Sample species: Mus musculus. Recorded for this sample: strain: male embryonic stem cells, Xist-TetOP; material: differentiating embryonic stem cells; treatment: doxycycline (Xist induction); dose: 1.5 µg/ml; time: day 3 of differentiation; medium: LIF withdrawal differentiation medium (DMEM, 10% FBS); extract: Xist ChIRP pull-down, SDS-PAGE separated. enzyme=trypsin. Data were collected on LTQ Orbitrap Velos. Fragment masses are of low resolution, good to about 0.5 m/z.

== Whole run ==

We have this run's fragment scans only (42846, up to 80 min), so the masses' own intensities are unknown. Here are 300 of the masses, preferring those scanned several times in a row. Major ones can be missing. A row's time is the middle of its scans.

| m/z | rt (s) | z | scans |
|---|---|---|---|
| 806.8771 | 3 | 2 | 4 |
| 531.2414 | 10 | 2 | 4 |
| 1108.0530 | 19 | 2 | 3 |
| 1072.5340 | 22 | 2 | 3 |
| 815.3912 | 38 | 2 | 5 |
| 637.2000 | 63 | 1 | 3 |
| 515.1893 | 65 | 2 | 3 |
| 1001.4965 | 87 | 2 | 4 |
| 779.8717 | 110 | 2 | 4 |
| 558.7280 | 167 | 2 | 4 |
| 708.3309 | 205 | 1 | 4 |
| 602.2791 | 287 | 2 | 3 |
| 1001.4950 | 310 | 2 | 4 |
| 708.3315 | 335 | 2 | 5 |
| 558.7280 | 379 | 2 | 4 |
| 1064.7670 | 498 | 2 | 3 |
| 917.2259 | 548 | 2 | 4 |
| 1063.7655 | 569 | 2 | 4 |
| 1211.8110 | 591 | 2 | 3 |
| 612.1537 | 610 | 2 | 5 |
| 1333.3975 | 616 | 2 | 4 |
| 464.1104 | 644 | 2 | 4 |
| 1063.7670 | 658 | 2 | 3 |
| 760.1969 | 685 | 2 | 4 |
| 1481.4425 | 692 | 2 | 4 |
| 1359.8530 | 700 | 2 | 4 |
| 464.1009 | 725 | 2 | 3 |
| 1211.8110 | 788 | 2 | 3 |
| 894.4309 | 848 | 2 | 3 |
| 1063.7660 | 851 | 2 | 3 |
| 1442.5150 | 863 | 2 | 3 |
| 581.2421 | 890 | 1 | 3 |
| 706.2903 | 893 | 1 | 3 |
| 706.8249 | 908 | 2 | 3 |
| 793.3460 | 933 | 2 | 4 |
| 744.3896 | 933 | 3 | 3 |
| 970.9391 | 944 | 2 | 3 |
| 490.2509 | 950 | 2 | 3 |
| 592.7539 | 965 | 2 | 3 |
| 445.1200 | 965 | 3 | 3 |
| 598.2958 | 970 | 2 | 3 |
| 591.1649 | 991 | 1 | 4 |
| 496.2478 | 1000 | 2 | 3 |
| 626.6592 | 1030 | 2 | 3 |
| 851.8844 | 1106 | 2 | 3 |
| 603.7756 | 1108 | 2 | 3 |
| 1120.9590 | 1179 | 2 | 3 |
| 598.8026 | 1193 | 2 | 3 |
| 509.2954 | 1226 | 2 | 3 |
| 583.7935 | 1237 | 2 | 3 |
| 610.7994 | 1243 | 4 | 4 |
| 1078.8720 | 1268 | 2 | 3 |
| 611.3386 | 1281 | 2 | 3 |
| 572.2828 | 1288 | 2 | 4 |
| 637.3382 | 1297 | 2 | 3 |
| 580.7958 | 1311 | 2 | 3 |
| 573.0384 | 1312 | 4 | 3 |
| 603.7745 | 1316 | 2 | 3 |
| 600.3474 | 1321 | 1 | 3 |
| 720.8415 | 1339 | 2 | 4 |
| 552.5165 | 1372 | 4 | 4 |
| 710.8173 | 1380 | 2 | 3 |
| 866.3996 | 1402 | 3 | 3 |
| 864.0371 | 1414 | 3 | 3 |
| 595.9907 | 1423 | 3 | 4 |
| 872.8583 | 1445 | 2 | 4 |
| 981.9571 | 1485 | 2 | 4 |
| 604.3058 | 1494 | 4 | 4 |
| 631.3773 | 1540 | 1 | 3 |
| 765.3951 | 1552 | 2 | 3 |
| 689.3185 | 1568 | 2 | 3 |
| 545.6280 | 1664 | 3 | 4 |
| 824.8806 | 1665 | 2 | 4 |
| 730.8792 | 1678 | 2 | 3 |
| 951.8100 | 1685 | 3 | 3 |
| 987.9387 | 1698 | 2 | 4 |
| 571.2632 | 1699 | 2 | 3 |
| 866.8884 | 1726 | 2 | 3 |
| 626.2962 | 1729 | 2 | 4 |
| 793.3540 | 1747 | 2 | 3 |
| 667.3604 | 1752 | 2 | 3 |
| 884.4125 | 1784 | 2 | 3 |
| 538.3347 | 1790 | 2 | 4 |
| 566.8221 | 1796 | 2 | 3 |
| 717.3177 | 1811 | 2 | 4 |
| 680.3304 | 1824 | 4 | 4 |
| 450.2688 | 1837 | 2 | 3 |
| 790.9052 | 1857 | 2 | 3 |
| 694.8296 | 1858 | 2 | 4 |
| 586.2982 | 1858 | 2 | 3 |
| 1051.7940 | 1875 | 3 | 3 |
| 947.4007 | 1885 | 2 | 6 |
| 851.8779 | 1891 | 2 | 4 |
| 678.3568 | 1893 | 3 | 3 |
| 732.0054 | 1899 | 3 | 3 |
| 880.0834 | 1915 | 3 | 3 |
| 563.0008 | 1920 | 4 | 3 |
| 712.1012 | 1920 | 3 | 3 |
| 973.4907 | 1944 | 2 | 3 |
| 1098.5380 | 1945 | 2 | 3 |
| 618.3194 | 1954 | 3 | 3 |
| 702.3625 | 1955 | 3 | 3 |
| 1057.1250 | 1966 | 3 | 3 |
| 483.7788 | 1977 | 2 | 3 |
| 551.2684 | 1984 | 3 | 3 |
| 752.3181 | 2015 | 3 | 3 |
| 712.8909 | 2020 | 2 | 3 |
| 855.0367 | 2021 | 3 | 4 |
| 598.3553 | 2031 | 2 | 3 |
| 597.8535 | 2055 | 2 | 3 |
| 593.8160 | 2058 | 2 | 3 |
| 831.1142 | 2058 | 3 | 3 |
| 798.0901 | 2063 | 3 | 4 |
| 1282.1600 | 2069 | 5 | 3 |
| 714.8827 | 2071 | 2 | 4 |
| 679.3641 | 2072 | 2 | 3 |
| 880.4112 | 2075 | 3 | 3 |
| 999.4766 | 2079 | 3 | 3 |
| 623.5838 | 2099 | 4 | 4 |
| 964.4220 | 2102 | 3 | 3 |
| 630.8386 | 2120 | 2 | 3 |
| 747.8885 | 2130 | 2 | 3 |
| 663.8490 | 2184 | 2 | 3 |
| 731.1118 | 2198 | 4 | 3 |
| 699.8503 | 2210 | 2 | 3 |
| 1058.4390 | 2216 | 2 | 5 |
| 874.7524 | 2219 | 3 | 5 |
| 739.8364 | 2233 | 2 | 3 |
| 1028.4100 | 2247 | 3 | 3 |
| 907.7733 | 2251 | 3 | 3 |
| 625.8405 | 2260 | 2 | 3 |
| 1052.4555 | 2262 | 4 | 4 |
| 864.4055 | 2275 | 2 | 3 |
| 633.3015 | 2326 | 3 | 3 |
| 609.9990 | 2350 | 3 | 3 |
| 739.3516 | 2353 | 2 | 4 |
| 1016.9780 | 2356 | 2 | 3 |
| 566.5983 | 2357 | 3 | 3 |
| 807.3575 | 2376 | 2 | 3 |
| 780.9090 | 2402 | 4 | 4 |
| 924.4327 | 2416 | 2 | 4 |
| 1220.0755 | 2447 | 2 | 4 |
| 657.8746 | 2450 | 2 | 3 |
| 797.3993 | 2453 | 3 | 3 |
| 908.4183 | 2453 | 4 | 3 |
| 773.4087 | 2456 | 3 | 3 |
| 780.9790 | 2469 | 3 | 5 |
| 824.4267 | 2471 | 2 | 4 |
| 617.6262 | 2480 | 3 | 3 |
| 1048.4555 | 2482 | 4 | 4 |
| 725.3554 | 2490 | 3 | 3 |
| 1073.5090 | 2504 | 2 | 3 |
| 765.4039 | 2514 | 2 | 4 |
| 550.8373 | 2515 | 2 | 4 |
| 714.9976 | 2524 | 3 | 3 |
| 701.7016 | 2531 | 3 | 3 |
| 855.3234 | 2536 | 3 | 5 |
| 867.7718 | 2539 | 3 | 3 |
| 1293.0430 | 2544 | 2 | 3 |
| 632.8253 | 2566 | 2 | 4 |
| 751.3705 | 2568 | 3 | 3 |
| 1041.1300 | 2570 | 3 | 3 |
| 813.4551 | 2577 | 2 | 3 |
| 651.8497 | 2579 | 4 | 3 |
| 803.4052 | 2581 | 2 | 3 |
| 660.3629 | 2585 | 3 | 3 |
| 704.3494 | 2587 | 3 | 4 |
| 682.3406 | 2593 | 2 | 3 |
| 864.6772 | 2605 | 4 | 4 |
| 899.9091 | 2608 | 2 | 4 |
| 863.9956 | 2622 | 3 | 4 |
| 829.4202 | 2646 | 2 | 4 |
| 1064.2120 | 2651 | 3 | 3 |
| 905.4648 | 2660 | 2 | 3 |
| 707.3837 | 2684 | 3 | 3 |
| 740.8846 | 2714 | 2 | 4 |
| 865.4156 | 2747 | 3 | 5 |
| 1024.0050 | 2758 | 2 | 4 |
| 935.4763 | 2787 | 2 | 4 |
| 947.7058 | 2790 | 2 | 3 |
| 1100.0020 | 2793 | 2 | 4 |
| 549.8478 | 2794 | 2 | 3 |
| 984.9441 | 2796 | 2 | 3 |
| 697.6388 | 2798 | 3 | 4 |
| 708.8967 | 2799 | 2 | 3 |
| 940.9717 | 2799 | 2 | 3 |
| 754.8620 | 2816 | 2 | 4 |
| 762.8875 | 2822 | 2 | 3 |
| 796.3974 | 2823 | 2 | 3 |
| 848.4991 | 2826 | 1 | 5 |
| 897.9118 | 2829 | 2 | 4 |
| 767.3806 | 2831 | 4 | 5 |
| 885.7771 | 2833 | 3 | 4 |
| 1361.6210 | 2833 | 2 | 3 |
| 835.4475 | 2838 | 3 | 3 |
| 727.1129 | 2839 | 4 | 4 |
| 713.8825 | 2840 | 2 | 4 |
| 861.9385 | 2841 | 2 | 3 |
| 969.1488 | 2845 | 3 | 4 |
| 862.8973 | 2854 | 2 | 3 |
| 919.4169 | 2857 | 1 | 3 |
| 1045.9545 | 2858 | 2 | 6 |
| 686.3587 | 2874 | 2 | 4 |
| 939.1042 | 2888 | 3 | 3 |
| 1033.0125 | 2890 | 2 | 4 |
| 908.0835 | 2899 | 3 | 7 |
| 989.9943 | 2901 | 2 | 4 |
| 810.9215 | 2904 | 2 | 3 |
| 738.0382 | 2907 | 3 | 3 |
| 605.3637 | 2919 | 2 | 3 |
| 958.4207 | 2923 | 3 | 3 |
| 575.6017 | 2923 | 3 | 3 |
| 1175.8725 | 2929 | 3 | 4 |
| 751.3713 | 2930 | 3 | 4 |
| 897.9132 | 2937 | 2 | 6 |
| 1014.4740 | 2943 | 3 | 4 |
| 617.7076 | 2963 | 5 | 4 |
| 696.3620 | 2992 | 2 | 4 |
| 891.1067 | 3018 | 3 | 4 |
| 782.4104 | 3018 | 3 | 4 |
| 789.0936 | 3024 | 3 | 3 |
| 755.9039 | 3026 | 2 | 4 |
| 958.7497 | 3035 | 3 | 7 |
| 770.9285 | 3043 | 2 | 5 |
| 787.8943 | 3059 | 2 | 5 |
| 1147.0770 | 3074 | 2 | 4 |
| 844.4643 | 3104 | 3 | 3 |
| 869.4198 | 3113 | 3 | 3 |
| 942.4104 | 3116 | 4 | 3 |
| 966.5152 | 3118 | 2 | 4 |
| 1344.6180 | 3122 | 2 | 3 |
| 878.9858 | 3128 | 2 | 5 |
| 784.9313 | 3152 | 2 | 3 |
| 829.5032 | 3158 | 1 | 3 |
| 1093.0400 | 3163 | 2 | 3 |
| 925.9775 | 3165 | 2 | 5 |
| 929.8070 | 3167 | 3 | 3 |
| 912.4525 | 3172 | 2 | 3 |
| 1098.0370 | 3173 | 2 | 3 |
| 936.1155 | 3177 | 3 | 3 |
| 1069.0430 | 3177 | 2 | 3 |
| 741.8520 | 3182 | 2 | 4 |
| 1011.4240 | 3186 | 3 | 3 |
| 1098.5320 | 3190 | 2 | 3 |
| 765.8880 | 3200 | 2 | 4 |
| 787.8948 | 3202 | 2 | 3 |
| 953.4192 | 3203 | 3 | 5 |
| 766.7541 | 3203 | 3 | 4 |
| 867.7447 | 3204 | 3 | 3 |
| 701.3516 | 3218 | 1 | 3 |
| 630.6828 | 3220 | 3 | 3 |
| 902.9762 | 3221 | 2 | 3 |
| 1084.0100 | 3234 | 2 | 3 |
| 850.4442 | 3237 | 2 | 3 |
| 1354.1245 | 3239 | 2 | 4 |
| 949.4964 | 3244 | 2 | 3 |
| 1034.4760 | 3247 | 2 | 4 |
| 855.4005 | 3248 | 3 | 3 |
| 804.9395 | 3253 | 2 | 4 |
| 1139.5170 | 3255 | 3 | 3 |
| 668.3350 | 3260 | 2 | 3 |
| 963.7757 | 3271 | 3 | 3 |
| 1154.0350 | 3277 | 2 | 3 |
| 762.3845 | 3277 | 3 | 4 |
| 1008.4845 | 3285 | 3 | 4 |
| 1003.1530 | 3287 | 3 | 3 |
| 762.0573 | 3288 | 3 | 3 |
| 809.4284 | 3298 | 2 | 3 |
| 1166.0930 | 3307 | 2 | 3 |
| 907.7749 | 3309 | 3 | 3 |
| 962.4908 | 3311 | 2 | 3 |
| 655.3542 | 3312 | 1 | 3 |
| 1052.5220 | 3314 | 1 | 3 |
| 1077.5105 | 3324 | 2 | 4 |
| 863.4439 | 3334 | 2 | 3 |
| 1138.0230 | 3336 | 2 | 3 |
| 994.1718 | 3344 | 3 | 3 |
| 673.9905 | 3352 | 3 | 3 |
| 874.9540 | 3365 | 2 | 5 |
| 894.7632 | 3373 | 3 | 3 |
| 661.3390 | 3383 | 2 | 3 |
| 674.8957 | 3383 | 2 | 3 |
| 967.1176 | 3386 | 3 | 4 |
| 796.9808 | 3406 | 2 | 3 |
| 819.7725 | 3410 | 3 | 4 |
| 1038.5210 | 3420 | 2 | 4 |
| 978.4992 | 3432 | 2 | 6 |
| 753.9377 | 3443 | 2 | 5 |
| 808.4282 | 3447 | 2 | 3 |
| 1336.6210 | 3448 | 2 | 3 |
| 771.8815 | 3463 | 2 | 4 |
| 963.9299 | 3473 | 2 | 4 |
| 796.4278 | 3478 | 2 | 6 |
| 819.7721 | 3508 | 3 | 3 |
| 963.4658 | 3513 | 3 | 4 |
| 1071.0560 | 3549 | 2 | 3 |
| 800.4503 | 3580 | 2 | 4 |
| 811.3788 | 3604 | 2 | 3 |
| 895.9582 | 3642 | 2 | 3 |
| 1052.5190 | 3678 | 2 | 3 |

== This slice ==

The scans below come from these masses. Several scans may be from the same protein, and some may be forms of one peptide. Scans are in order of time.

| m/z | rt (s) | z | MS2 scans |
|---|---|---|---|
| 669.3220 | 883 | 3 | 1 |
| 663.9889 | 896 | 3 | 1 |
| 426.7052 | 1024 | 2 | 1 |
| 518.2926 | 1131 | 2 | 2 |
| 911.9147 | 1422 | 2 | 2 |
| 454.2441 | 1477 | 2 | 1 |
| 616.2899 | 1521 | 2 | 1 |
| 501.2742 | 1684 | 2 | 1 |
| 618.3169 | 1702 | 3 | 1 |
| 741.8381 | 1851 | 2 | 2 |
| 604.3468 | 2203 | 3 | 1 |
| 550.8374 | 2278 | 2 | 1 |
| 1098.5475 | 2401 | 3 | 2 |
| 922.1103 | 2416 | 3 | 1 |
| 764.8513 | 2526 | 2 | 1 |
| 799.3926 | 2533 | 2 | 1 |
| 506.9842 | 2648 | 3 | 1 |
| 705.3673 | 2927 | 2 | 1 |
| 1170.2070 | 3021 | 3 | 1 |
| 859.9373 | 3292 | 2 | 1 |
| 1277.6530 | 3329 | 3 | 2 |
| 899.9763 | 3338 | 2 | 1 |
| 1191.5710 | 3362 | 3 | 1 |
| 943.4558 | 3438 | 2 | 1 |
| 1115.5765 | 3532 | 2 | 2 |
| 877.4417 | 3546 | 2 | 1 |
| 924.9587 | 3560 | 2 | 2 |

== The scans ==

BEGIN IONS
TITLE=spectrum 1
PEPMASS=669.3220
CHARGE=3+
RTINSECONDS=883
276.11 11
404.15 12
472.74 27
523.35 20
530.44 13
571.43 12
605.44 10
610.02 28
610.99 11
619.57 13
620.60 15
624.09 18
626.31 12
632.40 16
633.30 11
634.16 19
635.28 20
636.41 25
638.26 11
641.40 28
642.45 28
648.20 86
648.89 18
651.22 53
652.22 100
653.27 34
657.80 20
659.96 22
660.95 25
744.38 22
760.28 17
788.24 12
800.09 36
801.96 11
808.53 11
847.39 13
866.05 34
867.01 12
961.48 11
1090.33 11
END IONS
Proposed sequence: M(+15.99)KDQGPDKENSGAVEASVK [99%]
Marked peaks: b12++ (652.22) | y17++ (866.05) | y12++ (610.02) | y15++ (744.38) | b9++ (523.35) | b11++ (624.09) | y8+ (760.28) | y6+ (632.40) | y18+++ or b18+++ (620.60) | y9+ (847.39) | b7+ (788.24) | b10-H2O++ (571.43) | y4+ (404.15) | b2+ (276.11) | b15++ (801.96) | y10+ (961.48) | y16++ (808.53) | y11+ (1090.33)

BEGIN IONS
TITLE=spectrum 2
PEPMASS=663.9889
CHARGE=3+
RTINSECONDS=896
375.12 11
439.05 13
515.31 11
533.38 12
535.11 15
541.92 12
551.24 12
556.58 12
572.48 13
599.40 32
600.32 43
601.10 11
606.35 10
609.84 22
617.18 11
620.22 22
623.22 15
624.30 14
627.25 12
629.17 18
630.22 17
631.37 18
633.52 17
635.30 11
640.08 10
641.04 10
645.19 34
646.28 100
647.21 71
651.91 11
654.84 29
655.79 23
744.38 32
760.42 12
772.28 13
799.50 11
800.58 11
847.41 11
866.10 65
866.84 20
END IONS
Compared with scan 1, the neutral mass is about 16.00 Da lighter. The peaks in common include that scan's y8+, y9+, y12++, y15++ and y17++. Moved by the same mass: scan 1's b7+ to 772.28.
Proposed sequence: MKDQGPDKENSGAVEASVK [90%]
Marked peaks: y17++ (866.10) | y15++ (744.38) | y12++ (609.84) | b10++ (572.48) | b7+ (772.28) | y8+ (760.42) | y5+ (533.38) | b9++ or y5-H2O+ (515.31) | y9+ (847.41) | b3+ (375.12)

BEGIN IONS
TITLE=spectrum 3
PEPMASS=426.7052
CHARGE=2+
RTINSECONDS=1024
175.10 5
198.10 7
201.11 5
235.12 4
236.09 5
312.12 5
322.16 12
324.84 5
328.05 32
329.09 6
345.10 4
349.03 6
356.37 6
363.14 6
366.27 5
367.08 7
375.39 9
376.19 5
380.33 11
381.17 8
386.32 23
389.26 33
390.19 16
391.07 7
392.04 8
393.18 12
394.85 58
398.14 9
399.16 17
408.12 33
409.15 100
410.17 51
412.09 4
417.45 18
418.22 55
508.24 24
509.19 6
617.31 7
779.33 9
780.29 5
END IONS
Proposed sequence: unassigned

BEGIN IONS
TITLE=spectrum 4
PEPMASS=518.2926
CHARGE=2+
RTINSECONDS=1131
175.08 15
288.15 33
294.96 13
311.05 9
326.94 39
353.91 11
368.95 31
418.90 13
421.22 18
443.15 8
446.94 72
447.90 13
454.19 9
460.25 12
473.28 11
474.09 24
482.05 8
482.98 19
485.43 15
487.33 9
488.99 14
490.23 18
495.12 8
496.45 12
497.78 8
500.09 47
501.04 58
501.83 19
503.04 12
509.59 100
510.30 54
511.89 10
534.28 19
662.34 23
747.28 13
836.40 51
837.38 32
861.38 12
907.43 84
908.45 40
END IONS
Proposed sequence: KAC(+71.04)QIFVR [99%]
Marked peaks: prec-H2O++ (509.59) | y7+ (907.43) | y6+ (836.40) | y7+ isotope (908.45) | y6+ isotope (837.38) | y5+ (662.34) | y4+ (534.28) | y3+ (421.22) | y1+ (175.08) | y6++ (418.90) | b7+ (861.38) | y7++ (454.19)

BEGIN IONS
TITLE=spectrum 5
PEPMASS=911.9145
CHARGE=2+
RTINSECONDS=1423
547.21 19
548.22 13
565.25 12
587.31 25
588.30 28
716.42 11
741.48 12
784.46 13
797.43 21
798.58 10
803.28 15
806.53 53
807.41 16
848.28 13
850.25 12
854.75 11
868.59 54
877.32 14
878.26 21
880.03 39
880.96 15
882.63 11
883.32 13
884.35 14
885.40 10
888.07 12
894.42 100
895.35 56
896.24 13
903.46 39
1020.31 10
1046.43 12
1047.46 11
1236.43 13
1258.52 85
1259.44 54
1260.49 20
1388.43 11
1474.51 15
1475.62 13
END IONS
Proposed sequence: PNHSEPDQDTDAVLER [90%]
Marked peaks: y11+ (1258.52) | y11+ isotope (1259.44) | y14++ (806.53) | y5+ (587.31) | y14-H2O++ (797.43) | b5-H2O+ (547.21) | y7+ (803.28) | y13+ (1474.51) | a8+ (877.32) | y13+ isotope (1475.62) | b11+ (1236.43) | y9+ (1046.43) | b5+ (565.25) | b13-H2O+ (1388.43) | b9+ (1020.31)

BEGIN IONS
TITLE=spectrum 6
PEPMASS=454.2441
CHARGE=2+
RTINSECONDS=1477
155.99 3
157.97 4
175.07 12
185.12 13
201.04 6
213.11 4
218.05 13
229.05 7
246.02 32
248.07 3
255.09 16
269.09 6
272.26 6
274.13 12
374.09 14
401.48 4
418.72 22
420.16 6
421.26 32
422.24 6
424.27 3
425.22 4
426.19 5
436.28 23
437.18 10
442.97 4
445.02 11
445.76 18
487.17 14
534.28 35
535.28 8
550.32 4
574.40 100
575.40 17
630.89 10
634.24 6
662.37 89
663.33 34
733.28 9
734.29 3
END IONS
Relative to scan 4, this peptide measures about 128.10 Da lighter. Shared peaks include that scan's y1+, y3+, y4+, y5+ and y6++. Shifted by that mass: scan 4's b7+ to 733.28 (b6+ here).
Proposed sequence: AC(+71.04)QIFVR [99%]
Marked peaks: y5+ (662.37) | y4+ (534.28) | y5+ isotope (663.33) | y3+ (421.26) | b2+ (246.02) | y6++ (418.72) | b4+ (487.17) | b3+ (374.09) | a2+ (218.05) | y2+ (274.13) | y1+ (175.07) | prec-H2O++ (445.02) | b6+ (733.28) | y4+ isotope (535.28) | b2-NH3+ (229.05) | b5+ (634.24) | y3+ isotope (422.24) | y1-NH3+ (157.97) | b6+ isotope (734.29)

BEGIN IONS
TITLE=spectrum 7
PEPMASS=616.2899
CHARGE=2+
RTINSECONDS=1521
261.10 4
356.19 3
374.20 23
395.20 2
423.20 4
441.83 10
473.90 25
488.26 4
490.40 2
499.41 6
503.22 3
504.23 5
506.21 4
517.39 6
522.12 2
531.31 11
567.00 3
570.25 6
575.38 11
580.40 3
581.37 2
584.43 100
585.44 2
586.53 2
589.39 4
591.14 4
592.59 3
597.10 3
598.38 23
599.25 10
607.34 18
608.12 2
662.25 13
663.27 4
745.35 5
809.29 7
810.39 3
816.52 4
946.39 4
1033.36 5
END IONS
Proposed sequence: GLDHM(+15.99)ASSIER [99%]
Marked peaks: y8++ (473.90) | prec-H2O++ (607.34) | y6+ (662.25) | y9++ (531.31) | y7+ (809.29) | b5+ (570.25) | y4+ (504.23) | y6+ isotope (663.27) | y8+ (946.39) | b4+ (423.20) | y7+ isotope (810.39) | a4+ (395.20)

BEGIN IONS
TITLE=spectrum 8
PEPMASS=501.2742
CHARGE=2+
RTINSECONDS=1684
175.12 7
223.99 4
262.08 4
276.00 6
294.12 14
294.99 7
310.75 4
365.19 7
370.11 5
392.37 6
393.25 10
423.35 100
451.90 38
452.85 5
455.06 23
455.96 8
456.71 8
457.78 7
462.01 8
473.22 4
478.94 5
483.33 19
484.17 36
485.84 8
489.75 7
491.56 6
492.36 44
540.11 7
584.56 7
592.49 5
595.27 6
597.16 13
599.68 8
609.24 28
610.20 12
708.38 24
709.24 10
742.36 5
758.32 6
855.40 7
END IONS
Proposed sequence: VGHVFSLDK [99%]
Marked peaks: y7++ (423.35) | prec-H2O++ (492.36) | y8++ (451.90) | y5+ (609.24) | y6+ (708.38) | b3+ (294.12) | y5+ isotope (610.20) | b4+ (393.25) | y6+ isotope (709.24) | a4+ (365.19) | b8+ (855.40) | y2+ (262.08)

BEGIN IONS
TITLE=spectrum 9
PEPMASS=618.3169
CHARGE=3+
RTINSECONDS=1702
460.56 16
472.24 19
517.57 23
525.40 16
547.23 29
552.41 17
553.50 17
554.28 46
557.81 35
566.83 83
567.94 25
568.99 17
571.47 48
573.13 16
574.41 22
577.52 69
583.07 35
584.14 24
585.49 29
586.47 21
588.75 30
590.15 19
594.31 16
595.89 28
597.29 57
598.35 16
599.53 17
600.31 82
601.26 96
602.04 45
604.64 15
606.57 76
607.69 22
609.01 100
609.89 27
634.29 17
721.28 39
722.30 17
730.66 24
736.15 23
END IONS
Proposed sequence: LHVGNISPTC(+71.04)TNQELR [85%] or something else [15%]
Marked peaks: y9++ (566.83) | b7+ (721.28) | b10++ (547.23) | b7+ isotope (722.30) | b6+ (634.29) | b9++ (460.56)

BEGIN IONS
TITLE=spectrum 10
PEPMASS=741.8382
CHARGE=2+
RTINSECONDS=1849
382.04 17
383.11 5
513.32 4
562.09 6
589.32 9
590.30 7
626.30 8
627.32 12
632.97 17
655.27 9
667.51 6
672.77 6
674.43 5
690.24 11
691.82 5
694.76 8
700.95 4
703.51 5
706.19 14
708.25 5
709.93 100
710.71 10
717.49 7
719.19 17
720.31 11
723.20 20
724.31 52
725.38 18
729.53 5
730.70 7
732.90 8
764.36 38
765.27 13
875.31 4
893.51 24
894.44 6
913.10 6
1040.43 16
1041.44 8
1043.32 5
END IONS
Proposed sequence: AM(+15.99)SHFEPSEYIR [99%]
Marked peaks: y6+ (764.36) | y7+ (893.51) | y10++ (632.97) | b6+ (719.19) | y8+ (1040.43) | y11++ (706.19) | y6+ isotope (765.27) | y9++ or b10-H2O++ (589.32) | prec-H2O++ (732.90) | y8+ isotope (1041.44) | y7+ isotope (894.44) | y5+ (667.51)

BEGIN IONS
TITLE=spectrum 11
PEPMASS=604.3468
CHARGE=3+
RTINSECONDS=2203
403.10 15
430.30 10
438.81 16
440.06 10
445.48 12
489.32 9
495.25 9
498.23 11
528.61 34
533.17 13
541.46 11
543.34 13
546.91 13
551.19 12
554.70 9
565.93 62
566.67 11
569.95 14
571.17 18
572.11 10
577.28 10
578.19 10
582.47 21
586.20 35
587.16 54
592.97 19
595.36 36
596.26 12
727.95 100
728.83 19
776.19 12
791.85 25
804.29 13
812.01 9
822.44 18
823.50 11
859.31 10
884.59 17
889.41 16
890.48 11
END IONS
Proposed sequence: DLKPQNLLIDDKGTIK [90%]
Marked peaks: y13++ (727.95) | y15+++ (565.93) | y14+++ (528.61) | y14++ (791.85) | y8+ (889.41) | y7+ or b14++ (776.19) | y8++ (445.48) | y8+ isotope (890.48)

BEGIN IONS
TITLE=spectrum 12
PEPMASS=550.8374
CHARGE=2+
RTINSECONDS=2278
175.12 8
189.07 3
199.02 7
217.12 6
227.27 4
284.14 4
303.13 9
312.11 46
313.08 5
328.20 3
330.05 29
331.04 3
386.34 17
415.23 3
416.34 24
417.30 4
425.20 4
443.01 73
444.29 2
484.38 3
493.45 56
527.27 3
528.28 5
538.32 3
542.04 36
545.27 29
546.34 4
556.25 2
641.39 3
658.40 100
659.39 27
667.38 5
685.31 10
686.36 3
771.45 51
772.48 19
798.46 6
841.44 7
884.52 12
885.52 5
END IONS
Proposed sequence: EISLLKELR [45%] or ESILLKELR [40%]
The peaks leave doubt about the order of one residue pair.
Marked peaks (top candidate): y5+ (658.40) | b4+ (443.01) | y6+ (771.45) | b3-H2O+ (312.11) | prec-H2O++ (542.04) | b3+ (330.05) | y4+ (545.27) | y5+ isotope (659.39) | y6+ isotope (772.48) | y6++ (386.34) | y1+ (175.12) | y7-NH3+ (841.44) | b6-NH3+ (667.38) | b4-H2O+ (425.20) | y4+ isotope (546.34) | y4-H2O+ (527.27) | b5-H2O+ (538.32) | y5-NH3+ (641.39) | a4+ (415.23) | b5+ (556.25)

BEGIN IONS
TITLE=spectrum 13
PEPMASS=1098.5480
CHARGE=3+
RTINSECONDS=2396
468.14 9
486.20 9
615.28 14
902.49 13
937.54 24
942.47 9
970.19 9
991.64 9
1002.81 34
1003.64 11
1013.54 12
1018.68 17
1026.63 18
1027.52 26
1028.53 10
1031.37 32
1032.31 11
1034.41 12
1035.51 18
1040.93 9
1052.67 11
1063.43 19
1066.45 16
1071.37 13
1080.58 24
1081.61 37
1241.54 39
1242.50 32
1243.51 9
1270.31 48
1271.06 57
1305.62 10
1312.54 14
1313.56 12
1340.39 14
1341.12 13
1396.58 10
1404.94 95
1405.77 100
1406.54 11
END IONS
Proposed sequence: SDSPVPTAPTSSGPKPSTTSVAPELATDPELEK [90%]
Marked peaks: y28++ (1404.94) | y25++ (1270.31) | y11+ (1241.54) | y11+ isotope (1242.50) | y31+++ (1031.37) | b23-H2O++ (1066.45) | y5+ (615.28) | b28++ (1340.39) | y12+ (1312.54) | y8+ (902.49) | y12+ isotope (1313.56) | y26++ (1305.62) | b5+ (486.20) | b21++ (991.64) | b5-H2O+ (468.14)

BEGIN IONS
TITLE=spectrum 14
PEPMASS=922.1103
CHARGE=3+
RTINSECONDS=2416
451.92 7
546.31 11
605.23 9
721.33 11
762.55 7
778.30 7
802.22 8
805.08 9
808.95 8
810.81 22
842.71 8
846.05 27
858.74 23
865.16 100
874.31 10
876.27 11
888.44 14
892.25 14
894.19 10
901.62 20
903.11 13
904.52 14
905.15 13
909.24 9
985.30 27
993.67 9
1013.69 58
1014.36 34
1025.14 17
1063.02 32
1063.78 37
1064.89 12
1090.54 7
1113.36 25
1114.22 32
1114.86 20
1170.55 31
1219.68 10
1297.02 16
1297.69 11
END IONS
Proposed sequence: ATGPVLTVGEGYGYGHDSELSQASAAAR [90%]
Marked peaks: y26+++ (865.16) | y20++ (1013.69) | y21++ (1063.02) | y23++ (1170.55) | y25+++ (846.05) | y19++ (985.30) | y22++ (1113.36) | y16++ (810.81) | y26++ (1297.02) | y17++ (892.25) | y6+ (546.31) | b8-H2O+ (721.33) | y9+ (874.31) | y24++ (1219.68) | b20-H2O++ (993.67) | y11+ (1090.54) | b9-H2O+ (778.30)

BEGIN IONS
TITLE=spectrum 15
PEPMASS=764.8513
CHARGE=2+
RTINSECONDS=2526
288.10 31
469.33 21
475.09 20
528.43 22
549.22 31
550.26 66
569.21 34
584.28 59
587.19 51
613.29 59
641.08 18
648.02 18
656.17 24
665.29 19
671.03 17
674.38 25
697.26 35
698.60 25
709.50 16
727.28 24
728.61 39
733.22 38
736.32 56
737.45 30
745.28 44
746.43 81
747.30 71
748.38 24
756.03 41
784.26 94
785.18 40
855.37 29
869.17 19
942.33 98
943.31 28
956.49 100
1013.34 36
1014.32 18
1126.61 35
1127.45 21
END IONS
Proposed sequence: DTGELASASLDFM(+15.99)R [99%]
Marked peaks: y8+ (942.33) | y6+ (784.26) | y4+ (584.28) | b6+ (587.19) | b8+ (745.28) | prec-H2O++ (756.03) | y6+ isotope (785.18) | y9+ (1013.34) | y10+ (1126.61) | y5+ (697.26) | b6-H2O+ (569.21) | y7+ (855.37) | y8+ isotope (943.31) | b8-H2O+ (727.28) | b7-H2O+ (656.17) | y3+ (469.33) | y10+ isotope (1127.45) | y9+ isotope (1014.32)

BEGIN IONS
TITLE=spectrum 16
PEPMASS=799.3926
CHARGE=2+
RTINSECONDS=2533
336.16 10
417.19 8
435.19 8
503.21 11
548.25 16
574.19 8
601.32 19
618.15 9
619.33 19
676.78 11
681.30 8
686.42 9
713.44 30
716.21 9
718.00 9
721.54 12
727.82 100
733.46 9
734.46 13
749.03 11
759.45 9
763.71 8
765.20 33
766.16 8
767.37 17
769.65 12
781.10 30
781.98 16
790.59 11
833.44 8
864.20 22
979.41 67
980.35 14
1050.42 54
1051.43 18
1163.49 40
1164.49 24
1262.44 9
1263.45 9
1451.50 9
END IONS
Proposed sequence: TAYVLADVM(+15.99)DDQLK [99%]
Marked peaks: y8+ (979.41) | y9+ (1050.42) | y10+ (1163.49) | y6+ (765.20) | y12++ (713.44) | y10+ isotope (1164.49) | b6+ (619.33) | b6-H2O+ (601.32) | y9+ isotope (1051.43) | b5+ (548.25) | b7+ (734.46) | y4+ (503.21) | y13++ (749.03) | prec-H2O++ (790.59) | b3+ (336.16) | y11+ (1262.44) | y11+ isotope (1263.45) | b13+ (1451.50) | y5+ (618.15) | y6+ isotope (766.16) | b4-H2O+ (417.19) | b4+ (435.19) | b8+ (833.44)

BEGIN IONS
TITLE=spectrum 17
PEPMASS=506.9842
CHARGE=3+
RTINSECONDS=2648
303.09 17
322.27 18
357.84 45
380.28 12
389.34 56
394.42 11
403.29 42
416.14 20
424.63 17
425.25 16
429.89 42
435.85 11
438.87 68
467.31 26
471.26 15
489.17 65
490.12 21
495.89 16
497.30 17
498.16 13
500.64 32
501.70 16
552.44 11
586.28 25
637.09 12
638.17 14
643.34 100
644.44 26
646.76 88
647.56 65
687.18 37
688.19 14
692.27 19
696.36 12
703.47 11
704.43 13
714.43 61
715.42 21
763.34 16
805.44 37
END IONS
Proposed sequence: LLIHQSLAGGIIGVK [99%]
Marked peaks: y7+ (643.34) | y13++ (646.76) | b8++ (438.87) | y8+ (714.43) | y8++ (357.84) | b7++ (403.29) | b14++ (687.18) | b7+ (805.44) | y7+ isotope (644.44) | b9++ (467.31) | y6+ (586.28) | y8+ isotope (715.42) | y4+ (416.14) | b6+ (692.27) | y7++ (322.27) | y3+ (303.09) | b10++ (495.89) | b11++ (552.44) | y14++ (703.47)

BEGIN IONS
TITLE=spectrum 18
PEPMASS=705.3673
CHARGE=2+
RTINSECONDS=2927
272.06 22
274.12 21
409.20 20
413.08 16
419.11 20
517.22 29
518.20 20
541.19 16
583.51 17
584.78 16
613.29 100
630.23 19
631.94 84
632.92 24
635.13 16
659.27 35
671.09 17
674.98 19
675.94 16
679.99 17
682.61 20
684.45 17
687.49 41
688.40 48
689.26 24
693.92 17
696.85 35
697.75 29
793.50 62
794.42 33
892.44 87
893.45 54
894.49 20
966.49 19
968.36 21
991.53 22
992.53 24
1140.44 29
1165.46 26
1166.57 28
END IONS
Proposed sequence: FPC(+71.04)VVYINEVR [99%]
Marked peaks: y5-NH3+ (613.29) | y7+ (892.44) | y10++ (631.94) | y6+ (793.50) | y6+ isotope (794.42) | y4+ (517.22) | y9+ (1165.46) | y8+ (991.53) | y2+ (274.12) | b3+ (419.11) | b4+ (518.20) | y5+ (630.23) | y9++ (583.51)

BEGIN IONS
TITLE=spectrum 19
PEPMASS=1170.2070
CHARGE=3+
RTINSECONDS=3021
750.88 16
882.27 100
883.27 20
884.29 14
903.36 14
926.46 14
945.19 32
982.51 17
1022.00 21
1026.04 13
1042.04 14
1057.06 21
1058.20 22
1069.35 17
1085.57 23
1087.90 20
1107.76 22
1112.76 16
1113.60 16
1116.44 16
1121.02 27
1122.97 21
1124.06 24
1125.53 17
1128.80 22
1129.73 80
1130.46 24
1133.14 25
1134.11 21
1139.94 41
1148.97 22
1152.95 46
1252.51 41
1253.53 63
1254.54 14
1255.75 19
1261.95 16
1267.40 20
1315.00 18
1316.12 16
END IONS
Proposed sequence: no reliable match

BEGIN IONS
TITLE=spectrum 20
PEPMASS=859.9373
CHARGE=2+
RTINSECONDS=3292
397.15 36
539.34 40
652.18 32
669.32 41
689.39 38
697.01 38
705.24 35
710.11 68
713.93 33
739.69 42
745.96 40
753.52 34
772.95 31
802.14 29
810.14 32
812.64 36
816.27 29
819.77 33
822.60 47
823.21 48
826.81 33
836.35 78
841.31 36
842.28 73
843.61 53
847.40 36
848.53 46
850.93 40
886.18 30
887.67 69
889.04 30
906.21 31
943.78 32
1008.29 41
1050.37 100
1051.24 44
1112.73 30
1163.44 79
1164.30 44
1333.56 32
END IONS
Proposed sequence: NLQSLITLM(+15.99)EYYSK [90%]
Marked peaks: y8+ (1050.37) | y9+ (1163.44) | y6+ (836.35) | y8+ isotope (1051.24) | y9+ isotope (1164.30) | b6+ (669.32) | prec-H2O++ (850.93) | y5+ (689.39) | y3+ (397.15)

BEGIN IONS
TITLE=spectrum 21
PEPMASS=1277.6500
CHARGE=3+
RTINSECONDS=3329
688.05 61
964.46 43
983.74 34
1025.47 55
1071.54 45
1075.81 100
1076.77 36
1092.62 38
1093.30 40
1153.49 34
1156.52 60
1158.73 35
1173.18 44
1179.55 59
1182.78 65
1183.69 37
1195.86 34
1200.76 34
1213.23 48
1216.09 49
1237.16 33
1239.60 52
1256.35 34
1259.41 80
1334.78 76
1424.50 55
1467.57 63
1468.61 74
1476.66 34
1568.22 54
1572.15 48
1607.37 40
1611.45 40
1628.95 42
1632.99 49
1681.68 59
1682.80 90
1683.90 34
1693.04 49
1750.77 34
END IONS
Proposed sequence: IDEPLEGSEDRIITITGTQDQIQN(+0.98)AQYLLQNSVK [50%] or IDEPLEGSEDRIITITGTQDQIQ(+0.98)NAQYLLQNSVK [20%] or IDEPLEGSEDRIITITGTQDQIQNAQ(+0.98)YLLQNSVK [5%] or IDEPLEGSEDRIITITGTQ(+0.98)DQIQNAQYLLQNSVK [5%] or something else [20%]
Positional isomers that this scan does not fully resolve.
Marked peaks (top candidate): y19++ (1075.81) | b24++ (1334.78) | y21++ (1182.78) | b13+ (1467.57) | y6+ (688.05) | b21++ (1156.52) | b15+ (1681.68) | y18++ (1025.47) | y28++ (1568.22) | y22++ (1239.60) | b30++ (1693.04) | b28++ (1572.15) | b22++ (1213.23) | y8+ (964.46) | b29++ (1628.95) | b20++ or y9+ (1092.62) | y31+++ (1158.73)

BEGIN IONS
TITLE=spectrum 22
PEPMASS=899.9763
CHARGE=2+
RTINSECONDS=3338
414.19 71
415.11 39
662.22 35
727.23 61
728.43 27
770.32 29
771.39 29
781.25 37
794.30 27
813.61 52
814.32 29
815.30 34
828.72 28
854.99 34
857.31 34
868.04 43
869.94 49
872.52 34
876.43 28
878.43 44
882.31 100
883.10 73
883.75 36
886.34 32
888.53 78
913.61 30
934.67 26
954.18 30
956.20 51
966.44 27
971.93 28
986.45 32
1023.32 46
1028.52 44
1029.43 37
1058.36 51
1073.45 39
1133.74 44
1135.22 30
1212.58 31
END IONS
Proposed sequence: SEGALELADVSAELPGLK [65%] or something else [35%]
Marked peaks: y4+ (414.19) | y7+ (727.23) | y10+ (1028.52) | y10+ isotope (1029.43) | b9+ (886.34) | y12+ (1212.58) | y9+ (913.61) | y8+ (814.32) | b8+ (771.39)

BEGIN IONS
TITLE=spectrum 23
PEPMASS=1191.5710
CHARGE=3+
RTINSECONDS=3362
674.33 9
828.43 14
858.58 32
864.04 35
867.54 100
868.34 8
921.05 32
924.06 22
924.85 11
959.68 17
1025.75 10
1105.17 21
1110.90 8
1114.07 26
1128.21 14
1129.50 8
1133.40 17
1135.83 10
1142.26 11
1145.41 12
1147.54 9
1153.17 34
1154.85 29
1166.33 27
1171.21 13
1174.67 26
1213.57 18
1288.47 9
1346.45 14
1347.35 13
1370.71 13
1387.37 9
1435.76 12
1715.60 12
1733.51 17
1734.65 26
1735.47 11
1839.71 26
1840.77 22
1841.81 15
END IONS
Proposed sequence: NEAAM(+15.99)PTADAGSTLPVIAIPGIM(+15.99)EDELEQTGAEAK [60%] or something else [40%]
Marked peaks: y16++ (867.54) | b18++ (864.04) | b19+ (1839.71) | y21++ (1114.07) | y17++ (924.06) | b19+ isotope (1840.77) | y18++ or b20-H2O++ (959.68) | y16+ (1733.51) | b17++ (828.43) | b14+ (1346.45) | b27++ (1370.71) | b14+ isotope (1347.35) | y16-H2O+ (1715.60)

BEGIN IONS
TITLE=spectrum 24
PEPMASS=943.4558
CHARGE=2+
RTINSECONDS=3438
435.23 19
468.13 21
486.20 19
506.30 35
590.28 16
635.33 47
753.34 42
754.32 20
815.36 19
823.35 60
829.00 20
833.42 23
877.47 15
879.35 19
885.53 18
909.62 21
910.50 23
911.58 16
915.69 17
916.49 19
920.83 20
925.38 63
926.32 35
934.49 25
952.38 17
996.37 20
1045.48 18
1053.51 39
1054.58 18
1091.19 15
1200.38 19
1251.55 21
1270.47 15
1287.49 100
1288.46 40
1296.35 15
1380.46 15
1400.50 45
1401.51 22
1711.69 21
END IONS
Proposed sequence: ALDSVISM(+15.99)TEGMEAFLR [99%]
Marked peaks: y11+ (1287.49) | y7+ (823.35) | y5+ (635.33) | y12+ (1400.50) | y11+ isotope (1288.46) | y9+ (1053.51) | y4+ (506.30) | b8+ (833.42) | y12+ isotope (1401.51) | b12+ (1251.55) | b5-H2O+ (468.13) | b16+ (1711.69) | y3+ (435.23) | y10+ (1200.38) | b8-H2O+ (815.36) | b5+ (486.20) | b9-H2O+ (916.49) | b10-H2O+ (1045.48) | y9+ isotope (1054.58) | y8+ (952.38) | b13+ (1380.46) | y11-NH3+ (1270.47)

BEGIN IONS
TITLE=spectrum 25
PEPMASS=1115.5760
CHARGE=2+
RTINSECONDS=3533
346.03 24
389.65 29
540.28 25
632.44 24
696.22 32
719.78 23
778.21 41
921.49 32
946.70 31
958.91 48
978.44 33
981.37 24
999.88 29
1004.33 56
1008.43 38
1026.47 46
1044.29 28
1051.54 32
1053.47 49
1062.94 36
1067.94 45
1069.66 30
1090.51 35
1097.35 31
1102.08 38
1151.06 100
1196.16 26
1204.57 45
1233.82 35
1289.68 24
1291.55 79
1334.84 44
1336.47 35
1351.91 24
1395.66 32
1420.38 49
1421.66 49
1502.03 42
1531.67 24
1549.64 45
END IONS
Proposed sequence: (-17.03)-QLLQSKEESPESLFLELEK [90%]
Marked peaks: y11+ (1291.55) | b9+ (1026.47) | y10+ (1204.57) | y13+ (1549.64) | y6+ (778.21) | b9-H2O+ (1008.43) | y8+ (978.44) | b16++ or b8-H2O+ (921.49) | y13-H2O+ (1531.67)

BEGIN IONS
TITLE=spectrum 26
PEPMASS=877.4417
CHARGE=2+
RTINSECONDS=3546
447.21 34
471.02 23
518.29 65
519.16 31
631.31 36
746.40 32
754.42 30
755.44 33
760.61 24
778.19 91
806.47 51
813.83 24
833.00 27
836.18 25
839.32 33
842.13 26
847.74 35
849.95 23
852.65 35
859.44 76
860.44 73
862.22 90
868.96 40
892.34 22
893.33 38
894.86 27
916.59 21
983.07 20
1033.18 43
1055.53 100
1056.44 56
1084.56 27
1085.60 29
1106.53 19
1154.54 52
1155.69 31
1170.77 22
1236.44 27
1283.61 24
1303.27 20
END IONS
Proposed sequence: DINQEVYNFLATAGAK [99%]
Marked peaks: y10+ (1055.53) | y8+ (778.19) | b7+ (862.22) | y6+ (518.29) | y10+ isotope (1056.44) | y11+ (1154.54) | y7+ (631.31) | y5+ (447.21) | y6+ isotope (519.16) | y11+ isotope (1155.69) | b10+ (1236.44) | y12+ (1283.61) | b4+ (471.02) | y9+ (892.34) | b9-NH3+ (1106.53)

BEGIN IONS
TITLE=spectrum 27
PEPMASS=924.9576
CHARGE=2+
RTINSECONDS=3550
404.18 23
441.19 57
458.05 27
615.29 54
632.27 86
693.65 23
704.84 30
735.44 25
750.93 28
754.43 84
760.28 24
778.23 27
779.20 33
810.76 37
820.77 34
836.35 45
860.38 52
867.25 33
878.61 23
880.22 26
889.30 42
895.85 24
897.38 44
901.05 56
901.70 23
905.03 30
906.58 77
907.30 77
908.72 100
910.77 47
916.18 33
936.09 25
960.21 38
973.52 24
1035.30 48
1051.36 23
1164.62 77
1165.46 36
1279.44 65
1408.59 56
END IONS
Proposed sequence: DLIVEDLQSTSEDKEK [99%]
Marked peaks: y13++ (754.43) | y10+ (1164.62) | y11+ (1279.44) | b4+ (441.19) | y12+ (1408.59) | y7+ (836.35) | y14++ (810.76) | y10+ isotope (1165.46) | prec-H2O++ (916.18) | y12++ (704.84) | y6+ (735.44) | y9+ (1051.36) | y3+ (404.18)

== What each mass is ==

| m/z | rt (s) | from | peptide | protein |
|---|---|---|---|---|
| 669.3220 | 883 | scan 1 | M(+15.99)KDQGPDKENSGAVEASVK | Virma |
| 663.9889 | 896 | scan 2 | MKDQGPDKENSGAVEASVK | Virma |
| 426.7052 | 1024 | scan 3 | unassigned | - |
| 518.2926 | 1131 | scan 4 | KAC(+71.04)QIFVR | Hnrnpm |
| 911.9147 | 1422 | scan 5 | PNHSEPDQDTDAVLER | Virma |
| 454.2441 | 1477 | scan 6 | AC(+71.04)QIFVR | Hnrnpm |
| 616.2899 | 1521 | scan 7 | GLDHM(+15.99)ASSIER | Hnrnpm |
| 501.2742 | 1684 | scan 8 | VGHVFSLDK | Virma |
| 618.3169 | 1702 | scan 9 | LHVGNISPTC(+71.04)TNQELR | Rbm4 (or a close relative) |
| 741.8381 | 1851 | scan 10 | AM(+15.99)SHFEPSEYIR | Aco2 |
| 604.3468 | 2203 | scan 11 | DLKPQNLLIDDKGTIK | Cdk1 |
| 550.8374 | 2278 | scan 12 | EISLLKELR (only a guess) | Cdk1, if the peptide is right |
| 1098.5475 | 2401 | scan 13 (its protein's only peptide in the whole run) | SDSPVPTAPTSSGPKPSTTSVAPELATDPELEK | Mettl3 (rests on one peptide) |
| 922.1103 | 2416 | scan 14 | ATGPVLTVGEGYGYGHDSELSQASAAAR | Rbm4 |
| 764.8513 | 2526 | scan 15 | DTGELASASLDFM(+15.99)R | Virma |
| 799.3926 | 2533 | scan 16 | TAYVLADVM(+15.99)DDQLK | Virma |
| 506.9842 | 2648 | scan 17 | LLIHQSLAGGIIGVK | Hnrnpk |
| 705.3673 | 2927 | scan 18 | FPC(+71.04)VVYINEVR | Virma |
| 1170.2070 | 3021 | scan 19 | unassigned | - |
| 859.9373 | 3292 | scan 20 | NLQSLITLM(+15.99)EYYSK | Virma |
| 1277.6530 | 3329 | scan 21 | IDEPLEGSEDRIITITGTQDQIQN(+0.98)AQYLLQNSVK (site uncertain) | Hnrnpk |
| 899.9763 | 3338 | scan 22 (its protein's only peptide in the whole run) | SEGALELADVSAELPGLK (uncertain) | Nsun2, if the peptide is right (rests on one peptide) |
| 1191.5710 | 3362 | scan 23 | NEAAM(+15.99)PTADAGSTLPVIAIPGIM(+15.99)EDELEQTGAEAK (uncertain) | Akap8, if the peptide is right |
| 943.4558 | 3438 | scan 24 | ALDSVISM(+15.99)TEGMEAFLR | Virma |
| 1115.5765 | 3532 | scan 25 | (-17.03)-QLLQSKEESPESLFLELEK | Virma |
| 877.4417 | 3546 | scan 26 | DINQEVYNFLATAGAK | Aco2 |
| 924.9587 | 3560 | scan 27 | DLIVEDLQSTSEDKEK | Virma |

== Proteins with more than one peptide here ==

- Scans 1, 2, 5, 8, 15, 16, 18, 20, 24, 25 and 27: 10 peptides of Protein virilizer homolog (Virma, A2AIV2). These scans cover residues 31-41, 366-384, 506-522, 581-596, 811-833, 1200-1215, 1388-1401, 1439-1457 and 1515-1528 of its 1811 residues.
- Scans 4, 6 and 7: 3 peptides of Heterogeneous nuclear ribonucleoprotein M (Hnrnpm, Q9D0E1). These scans cover residues 460-470 and 650-657 of its 729 residues.
- Scans 9 and 14: 2 peptides of RNA-binding protein 4 (Rbm4, Q8C7Q4). These scans cover residues 80-95 and 311-338 of its 361 residues. 1 of the peptides could also come from a close relative.
- Scans 10 and 26: 2 peptides of Aconitate hydratase, mitochondrial (Aco2, Q99KI0). These scans cover residues 33-44 and 145-160 of its 780 residues.
- Scans 17 and 21: 2 peptides of Heterogeneous nuclear ribonucleoprotein K (Hnrnpk, P61979). These scans cover residues 149-163 and 423-456 of its 463 residues.